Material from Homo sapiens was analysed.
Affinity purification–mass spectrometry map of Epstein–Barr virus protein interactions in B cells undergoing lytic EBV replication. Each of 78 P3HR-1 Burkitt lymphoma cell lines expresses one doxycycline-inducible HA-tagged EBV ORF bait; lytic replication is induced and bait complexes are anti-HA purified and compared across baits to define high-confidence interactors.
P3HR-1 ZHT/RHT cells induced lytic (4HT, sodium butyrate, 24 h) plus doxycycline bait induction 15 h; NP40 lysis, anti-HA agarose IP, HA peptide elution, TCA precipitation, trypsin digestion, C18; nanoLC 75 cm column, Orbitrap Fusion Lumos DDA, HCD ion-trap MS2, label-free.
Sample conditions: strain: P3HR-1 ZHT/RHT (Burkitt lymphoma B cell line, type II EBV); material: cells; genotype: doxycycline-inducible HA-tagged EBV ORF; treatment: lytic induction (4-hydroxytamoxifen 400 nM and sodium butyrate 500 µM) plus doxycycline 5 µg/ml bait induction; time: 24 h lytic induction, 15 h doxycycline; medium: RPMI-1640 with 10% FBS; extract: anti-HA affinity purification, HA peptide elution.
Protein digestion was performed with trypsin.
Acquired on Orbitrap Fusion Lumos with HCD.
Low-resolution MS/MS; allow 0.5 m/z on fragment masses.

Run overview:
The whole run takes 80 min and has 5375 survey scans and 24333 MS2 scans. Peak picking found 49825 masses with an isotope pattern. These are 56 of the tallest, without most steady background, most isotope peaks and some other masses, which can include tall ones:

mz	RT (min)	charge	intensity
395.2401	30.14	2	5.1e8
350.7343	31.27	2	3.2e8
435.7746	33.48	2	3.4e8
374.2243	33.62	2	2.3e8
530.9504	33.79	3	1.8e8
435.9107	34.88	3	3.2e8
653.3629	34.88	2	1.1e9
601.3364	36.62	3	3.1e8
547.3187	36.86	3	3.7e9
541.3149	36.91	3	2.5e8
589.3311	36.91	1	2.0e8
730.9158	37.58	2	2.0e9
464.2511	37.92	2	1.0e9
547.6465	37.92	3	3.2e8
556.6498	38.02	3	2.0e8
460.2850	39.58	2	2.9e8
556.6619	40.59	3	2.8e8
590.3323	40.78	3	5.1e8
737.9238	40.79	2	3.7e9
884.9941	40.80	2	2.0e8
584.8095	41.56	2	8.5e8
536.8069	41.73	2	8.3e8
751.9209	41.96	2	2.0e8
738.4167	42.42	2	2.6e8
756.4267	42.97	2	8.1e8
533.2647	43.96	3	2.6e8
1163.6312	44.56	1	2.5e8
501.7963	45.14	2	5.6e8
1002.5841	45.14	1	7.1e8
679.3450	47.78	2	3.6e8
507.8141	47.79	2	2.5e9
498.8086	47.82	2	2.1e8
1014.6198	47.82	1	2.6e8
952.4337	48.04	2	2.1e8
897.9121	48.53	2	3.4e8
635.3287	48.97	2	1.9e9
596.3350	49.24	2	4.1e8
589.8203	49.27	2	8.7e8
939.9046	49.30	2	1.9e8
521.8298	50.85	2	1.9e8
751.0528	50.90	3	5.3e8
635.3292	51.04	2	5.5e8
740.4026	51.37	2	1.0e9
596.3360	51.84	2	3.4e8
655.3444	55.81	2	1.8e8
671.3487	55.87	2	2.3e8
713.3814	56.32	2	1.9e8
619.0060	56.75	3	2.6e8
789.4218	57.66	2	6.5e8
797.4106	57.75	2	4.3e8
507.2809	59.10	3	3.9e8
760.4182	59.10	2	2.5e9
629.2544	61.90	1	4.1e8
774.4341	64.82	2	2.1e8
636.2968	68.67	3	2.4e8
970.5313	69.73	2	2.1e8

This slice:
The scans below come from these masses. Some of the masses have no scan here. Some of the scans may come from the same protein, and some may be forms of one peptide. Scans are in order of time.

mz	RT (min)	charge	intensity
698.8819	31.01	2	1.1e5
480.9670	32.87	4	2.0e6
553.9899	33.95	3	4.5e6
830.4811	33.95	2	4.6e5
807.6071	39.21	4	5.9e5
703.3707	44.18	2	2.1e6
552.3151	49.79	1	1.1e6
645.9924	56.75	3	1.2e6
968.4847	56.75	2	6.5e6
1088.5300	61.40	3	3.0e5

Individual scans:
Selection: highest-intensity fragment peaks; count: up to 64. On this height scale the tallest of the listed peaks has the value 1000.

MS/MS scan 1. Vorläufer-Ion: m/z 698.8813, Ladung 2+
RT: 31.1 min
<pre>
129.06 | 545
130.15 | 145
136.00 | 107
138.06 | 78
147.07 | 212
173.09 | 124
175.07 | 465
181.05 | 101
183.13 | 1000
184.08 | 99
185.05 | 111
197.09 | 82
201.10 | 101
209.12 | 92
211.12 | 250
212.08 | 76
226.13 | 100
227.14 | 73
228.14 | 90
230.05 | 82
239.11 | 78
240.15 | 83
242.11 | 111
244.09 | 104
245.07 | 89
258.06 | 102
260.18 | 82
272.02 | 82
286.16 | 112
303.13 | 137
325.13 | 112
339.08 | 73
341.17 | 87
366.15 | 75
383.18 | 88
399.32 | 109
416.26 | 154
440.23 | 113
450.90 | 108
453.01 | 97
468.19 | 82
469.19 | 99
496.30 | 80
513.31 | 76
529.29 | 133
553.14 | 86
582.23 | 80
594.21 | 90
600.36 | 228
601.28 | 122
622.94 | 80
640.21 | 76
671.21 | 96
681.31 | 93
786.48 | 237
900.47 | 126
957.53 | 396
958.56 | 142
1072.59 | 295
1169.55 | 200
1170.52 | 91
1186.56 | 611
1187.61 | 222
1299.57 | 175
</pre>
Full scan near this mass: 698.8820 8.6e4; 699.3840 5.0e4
Peak labels:
* 183.13 = a2
* 1186.56 = y11
* 175.07 = y1
* 957.53 = y9
* 1072.59 = y10
* 211.12 = b2
* 786.48 = y7
* 600.36 = y5
* 1187.61 = y11 M+1
* 1169.55 = y11-17
* 1299.57 = y12
* 416.26 = y3
* 958.56 = y9 M+1
* 303.13 = y2
* 529.29 = y4
* 900.47 = y8
* 440.23 = b4
* 286.16 = y2-17
* 325.13 = b3
* 450.90 = y8^2+
* 469.19 = a5
* 1170.52 = y11-17 M+1
* 594.21 = b6-17
* 582.23 = y5-18
* 640.21 = a7
Suggested sequence: PINDGNGEAILKR
Confidence: near certain
From: Complement C3 (C3, Q2UVX4, Bos taurus), a common contaminant

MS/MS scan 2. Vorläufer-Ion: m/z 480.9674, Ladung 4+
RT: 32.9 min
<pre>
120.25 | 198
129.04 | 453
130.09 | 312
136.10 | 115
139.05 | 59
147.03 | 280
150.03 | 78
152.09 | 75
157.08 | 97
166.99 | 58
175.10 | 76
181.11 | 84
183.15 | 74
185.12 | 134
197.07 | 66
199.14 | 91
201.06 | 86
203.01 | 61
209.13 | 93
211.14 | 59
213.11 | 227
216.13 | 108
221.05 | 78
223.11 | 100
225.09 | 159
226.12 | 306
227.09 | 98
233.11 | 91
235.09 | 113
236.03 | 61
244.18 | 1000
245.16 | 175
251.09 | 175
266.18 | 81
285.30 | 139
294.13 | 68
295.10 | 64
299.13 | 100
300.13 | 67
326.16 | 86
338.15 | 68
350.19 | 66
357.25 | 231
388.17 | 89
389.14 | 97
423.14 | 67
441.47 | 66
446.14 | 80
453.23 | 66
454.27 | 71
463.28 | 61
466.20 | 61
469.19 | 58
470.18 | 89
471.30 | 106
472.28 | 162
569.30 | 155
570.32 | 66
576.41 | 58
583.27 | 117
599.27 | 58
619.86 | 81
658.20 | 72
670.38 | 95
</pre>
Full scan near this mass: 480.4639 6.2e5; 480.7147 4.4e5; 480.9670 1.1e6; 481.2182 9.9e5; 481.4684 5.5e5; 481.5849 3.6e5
Peak labels:
* 129.04 = y1-18
* 147.03 = y1
* 120.25 = F immonium
* 185.12 = b2
* 136.10 = Y immonium
* 157.08 = a2
* 294.13 = y2
* 463.28 = b4
Suggested sequence: ALYDYDGQEQDELSFK
Confidence: toss-up

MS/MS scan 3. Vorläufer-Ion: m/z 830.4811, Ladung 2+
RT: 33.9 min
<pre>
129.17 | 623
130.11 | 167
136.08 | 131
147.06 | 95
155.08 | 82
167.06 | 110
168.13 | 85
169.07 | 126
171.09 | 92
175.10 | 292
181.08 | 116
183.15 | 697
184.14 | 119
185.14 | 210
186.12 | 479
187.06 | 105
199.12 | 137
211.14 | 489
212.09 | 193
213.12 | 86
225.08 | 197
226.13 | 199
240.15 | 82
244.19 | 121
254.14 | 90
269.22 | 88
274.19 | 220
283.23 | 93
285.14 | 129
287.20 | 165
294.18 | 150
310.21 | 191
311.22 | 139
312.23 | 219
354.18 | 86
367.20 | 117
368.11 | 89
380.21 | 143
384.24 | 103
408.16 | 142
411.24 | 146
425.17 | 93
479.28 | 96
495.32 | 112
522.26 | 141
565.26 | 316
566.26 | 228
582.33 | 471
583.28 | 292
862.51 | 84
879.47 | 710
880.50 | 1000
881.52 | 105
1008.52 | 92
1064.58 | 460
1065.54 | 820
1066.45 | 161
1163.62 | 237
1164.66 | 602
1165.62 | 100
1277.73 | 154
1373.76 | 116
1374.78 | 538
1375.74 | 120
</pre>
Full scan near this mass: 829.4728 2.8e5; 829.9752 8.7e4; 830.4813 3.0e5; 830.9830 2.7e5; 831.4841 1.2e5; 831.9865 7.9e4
Peak labels:
* 879.47 = y9
* 186.12 = b2
* 582.33 = y6
* 1064.58 = y11
* 565.26 = y6-17
* 175.10 = y1
* 1163.62 = y12
* 274.19 = y2
* 287.20 = b3
* 411.24 = y4-17
* 169.07 = b2-17
* 367.20 = b4-17
* 1373.76 = y14
* 384.24 = b4
* 479.28 = b5-18
* 269.22 = b3-18
* 354.18 = y3-17
* 862.51 = y9-17
Suggested sequence: GKTPIVGQPSIPGGPVR
Confidence: near certain
From: Alpha-2-HS-glycoprotein (AHSG, P12763, Bos taurus), a common contaminant

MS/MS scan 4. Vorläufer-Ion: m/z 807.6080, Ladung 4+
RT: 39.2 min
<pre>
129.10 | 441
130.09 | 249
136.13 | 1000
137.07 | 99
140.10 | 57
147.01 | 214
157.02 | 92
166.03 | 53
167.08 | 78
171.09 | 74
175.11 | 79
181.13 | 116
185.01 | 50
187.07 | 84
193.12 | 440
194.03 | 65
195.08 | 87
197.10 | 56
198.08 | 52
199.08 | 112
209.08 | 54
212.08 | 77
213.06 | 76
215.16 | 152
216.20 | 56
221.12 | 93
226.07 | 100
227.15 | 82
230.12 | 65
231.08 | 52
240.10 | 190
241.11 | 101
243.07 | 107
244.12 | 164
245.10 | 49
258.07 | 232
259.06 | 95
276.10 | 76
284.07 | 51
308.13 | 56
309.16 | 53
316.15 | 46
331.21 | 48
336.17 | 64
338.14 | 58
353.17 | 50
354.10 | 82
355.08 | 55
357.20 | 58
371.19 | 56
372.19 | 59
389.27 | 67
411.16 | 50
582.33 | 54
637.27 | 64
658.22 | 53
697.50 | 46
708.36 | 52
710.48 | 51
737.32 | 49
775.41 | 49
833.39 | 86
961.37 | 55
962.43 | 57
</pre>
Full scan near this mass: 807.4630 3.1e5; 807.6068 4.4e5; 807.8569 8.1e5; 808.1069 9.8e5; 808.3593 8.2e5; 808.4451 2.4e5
Peak labels: no assignments
Suggested sequence: no peptide assigned

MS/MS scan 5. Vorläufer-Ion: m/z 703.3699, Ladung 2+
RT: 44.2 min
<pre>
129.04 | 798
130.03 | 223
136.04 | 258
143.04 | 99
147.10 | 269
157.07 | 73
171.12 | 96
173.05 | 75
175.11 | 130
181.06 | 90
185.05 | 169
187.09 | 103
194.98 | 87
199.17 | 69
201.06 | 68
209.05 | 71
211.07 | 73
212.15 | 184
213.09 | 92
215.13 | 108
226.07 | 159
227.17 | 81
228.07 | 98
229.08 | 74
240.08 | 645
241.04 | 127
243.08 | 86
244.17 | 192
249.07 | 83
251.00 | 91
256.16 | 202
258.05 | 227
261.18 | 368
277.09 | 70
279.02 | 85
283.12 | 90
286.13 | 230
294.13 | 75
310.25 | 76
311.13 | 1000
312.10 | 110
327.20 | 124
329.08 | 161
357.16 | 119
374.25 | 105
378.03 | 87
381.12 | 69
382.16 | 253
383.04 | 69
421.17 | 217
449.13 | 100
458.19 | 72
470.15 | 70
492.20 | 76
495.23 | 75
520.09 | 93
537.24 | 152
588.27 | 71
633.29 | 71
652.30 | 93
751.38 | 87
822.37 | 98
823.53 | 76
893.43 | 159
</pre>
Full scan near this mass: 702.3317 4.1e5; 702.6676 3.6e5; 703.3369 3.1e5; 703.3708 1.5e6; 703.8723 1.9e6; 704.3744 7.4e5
Peak labels:
* 311.13 = b3-18
* 129.04 = y1-18
* 240.08 = b2-18
* 261.18 = y2
* 147.10 = y1
* 136.04 = Y immonium
* 382.16 = b4-18
* 258.05 = b2
* 329.08 = b3
* 893.43 = y8
* 537.24 = y4
* 357.16 = y3-17
* 374.25 = y3
* 822.37 = y7
* 652.30 = y5
* 751.38 = y6
* 243.08 = y2-18
* 495.23 = b5-18
Suggested sequence: EQAALAAVDYINK
Confidence: near certain
From: Alpha-2-HS-glycoprotein (AHSG, P12763, Bos taurus), a common contaminant

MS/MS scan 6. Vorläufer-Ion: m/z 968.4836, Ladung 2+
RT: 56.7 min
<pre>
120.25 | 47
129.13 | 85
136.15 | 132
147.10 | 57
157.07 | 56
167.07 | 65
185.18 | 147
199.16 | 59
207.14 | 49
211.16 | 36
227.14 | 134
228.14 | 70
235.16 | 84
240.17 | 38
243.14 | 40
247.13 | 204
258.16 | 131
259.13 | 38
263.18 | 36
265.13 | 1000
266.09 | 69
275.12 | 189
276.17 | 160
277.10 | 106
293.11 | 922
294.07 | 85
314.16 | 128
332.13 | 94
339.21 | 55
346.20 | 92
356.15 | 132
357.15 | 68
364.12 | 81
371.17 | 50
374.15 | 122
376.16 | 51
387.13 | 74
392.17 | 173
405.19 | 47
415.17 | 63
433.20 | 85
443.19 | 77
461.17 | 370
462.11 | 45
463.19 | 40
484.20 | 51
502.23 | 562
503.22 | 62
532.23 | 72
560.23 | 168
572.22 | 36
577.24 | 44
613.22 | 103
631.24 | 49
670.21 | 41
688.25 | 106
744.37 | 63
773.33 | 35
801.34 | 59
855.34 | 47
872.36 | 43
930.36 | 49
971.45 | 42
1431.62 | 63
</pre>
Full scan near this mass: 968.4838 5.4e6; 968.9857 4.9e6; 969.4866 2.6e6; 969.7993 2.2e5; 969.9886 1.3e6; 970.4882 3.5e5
Peak labels:
* 265.13 = a2
* 293.11 = b2
* 502.23 = y4
* 275.12 = b2-18
* 392.17 = b3
* 136.15 = Y immonium
* 258.16 = y2-18
* 374.15 = b3-18
* 613.22 = y5-18
* 129.13 = y1-18
* 364.12 = a3
* 387.13 = y3-18
* 1431.62 = y12
* 744.37 = y6
* 503.22 = y4 M+1
* 147.10 = y1
* 484.20 = y4-18
* 631.24 = y5
* 405.19 = y3
* 855.34 = y7-17
* 120.25 = F immonium
* 872.36 = y7
* 971.45 = y8
Suggested sequence: EYVLPSFEVQLEPEEK
Confidence: near certain
From: Complement C3 (C3, Q2UVX4, Bos taurus), a common contaminant

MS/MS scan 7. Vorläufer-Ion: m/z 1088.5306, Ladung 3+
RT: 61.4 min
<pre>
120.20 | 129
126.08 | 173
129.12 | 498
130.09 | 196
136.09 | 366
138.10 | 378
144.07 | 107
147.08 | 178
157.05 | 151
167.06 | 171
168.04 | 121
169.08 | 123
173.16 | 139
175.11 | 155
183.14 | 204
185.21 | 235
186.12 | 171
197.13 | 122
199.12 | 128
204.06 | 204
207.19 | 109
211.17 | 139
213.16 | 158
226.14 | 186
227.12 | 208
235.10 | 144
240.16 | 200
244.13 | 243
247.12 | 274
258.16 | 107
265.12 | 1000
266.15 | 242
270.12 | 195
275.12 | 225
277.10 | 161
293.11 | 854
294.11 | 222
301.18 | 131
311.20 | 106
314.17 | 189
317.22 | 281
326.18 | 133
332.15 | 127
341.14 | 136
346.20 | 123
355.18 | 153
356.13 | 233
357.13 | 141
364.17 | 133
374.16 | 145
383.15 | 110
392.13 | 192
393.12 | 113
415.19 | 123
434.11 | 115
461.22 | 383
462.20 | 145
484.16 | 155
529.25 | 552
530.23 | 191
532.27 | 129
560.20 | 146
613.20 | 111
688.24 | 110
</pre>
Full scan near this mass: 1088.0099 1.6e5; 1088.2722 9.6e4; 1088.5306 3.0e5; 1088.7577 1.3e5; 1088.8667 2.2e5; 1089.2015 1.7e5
Peak labels: no assignments
Suggested sequence: unassigned

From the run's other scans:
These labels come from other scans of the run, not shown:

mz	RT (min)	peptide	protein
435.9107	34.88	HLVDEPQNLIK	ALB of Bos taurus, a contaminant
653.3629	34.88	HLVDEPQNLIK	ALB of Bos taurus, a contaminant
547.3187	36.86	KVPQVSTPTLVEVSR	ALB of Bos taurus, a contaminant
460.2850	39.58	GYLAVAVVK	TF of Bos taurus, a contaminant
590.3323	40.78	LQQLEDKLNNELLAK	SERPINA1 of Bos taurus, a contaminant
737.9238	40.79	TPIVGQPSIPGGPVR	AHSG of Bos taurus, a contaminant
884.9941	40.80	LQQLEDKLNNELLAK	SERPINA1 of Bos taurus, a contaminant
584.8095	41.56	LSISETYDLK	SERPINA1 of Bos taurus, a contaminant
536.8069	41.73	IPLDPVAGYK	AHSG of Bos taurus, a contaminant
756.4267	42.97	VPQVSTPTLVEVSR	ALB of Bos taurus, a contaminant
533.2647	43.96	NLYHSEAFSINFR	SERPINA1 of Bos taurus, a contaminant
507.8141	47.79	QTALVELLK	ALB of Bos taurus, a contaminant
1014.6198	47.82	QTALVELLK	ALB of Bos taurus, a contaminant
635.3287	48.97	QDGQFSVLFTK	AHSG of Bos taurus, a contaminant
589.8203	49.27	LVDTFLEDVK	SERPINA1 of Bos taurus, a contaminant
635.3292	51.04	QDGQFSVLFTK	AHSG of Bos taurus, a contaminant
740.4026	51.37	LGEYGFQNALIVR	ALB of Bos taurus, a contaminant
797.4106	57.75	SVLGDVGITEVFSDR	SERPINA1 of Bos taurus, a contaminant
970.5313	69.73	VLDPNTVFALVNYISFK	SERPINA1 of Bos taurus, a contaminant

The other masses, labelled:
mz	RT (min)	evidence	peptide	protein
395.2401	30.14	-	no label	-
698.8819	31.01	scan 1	PINDGNGEAILKR	C3 of Bos taurus, a contaminant
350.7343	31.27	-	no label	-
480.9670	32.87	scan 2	ALYDYDGQEQDELSFK (only a guess)	-
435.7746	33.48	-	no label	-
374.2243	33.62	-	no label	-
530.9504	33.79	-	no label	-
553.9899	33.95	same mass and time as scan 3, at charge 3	GKTPIVGQPSIPGGPVR	AHSG of Bos taurus, a contaminant
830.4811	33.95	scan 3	GKTPIVGQPSIPGGPVR	AHSG of Bos taurus, a contaminant
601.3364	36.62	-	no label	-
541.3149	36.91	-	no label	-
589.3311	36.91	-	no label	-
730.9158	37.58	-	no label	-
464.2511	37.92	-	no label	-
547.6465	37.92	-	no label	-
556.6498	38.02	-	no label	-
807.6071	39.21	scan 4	no label	-
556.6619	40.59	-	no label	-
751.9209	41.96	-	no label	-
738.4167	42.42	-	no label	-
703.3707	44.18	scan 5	EQAALAAVDYINK	AHSG of Bos taurus, a contaminant
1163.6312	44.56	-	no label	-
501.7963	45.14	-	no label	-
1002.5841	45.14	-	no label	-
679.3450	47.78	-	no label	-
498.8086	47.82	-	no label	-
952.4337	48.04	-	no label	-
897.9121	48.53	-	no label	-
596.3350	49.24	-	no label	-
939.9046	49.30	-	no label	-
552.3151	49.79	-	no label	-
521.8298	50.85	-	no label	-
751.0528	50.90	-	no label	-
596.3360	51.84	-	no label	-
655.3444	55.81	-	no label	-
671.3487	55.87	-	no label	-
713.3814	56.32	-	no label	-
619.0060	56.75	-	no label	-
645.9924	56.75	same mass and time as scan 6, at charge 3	EYVLPSFEVQLEPEEK	C3 of Bos taurus, a contaminant
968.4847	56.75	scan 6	EYVLPSFEVQLEPEEK	C3 of Bos taurus, a contaminant
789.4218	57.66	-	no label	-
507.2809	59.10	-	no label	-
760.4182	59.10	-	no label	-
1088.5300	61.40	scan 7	no label	-
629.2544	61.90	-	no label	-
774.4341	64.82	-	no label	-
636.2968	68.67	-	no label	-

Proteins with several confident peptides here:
- Scans 1 and 6: 2 peptides of Complement C3 (C3, Q2UVX4, Bos taurus), a common contaminant. These scans cover residues 225-240 and 291-303 of its 1661 residues.
- Scans 3 and 5: 2 peptides of Alpha-2-HS-glycoprotein (AHSG, P12763, Bos taurus), a common contaminant. These scans cover residues 38-50 and 332-348 of its 359 residues.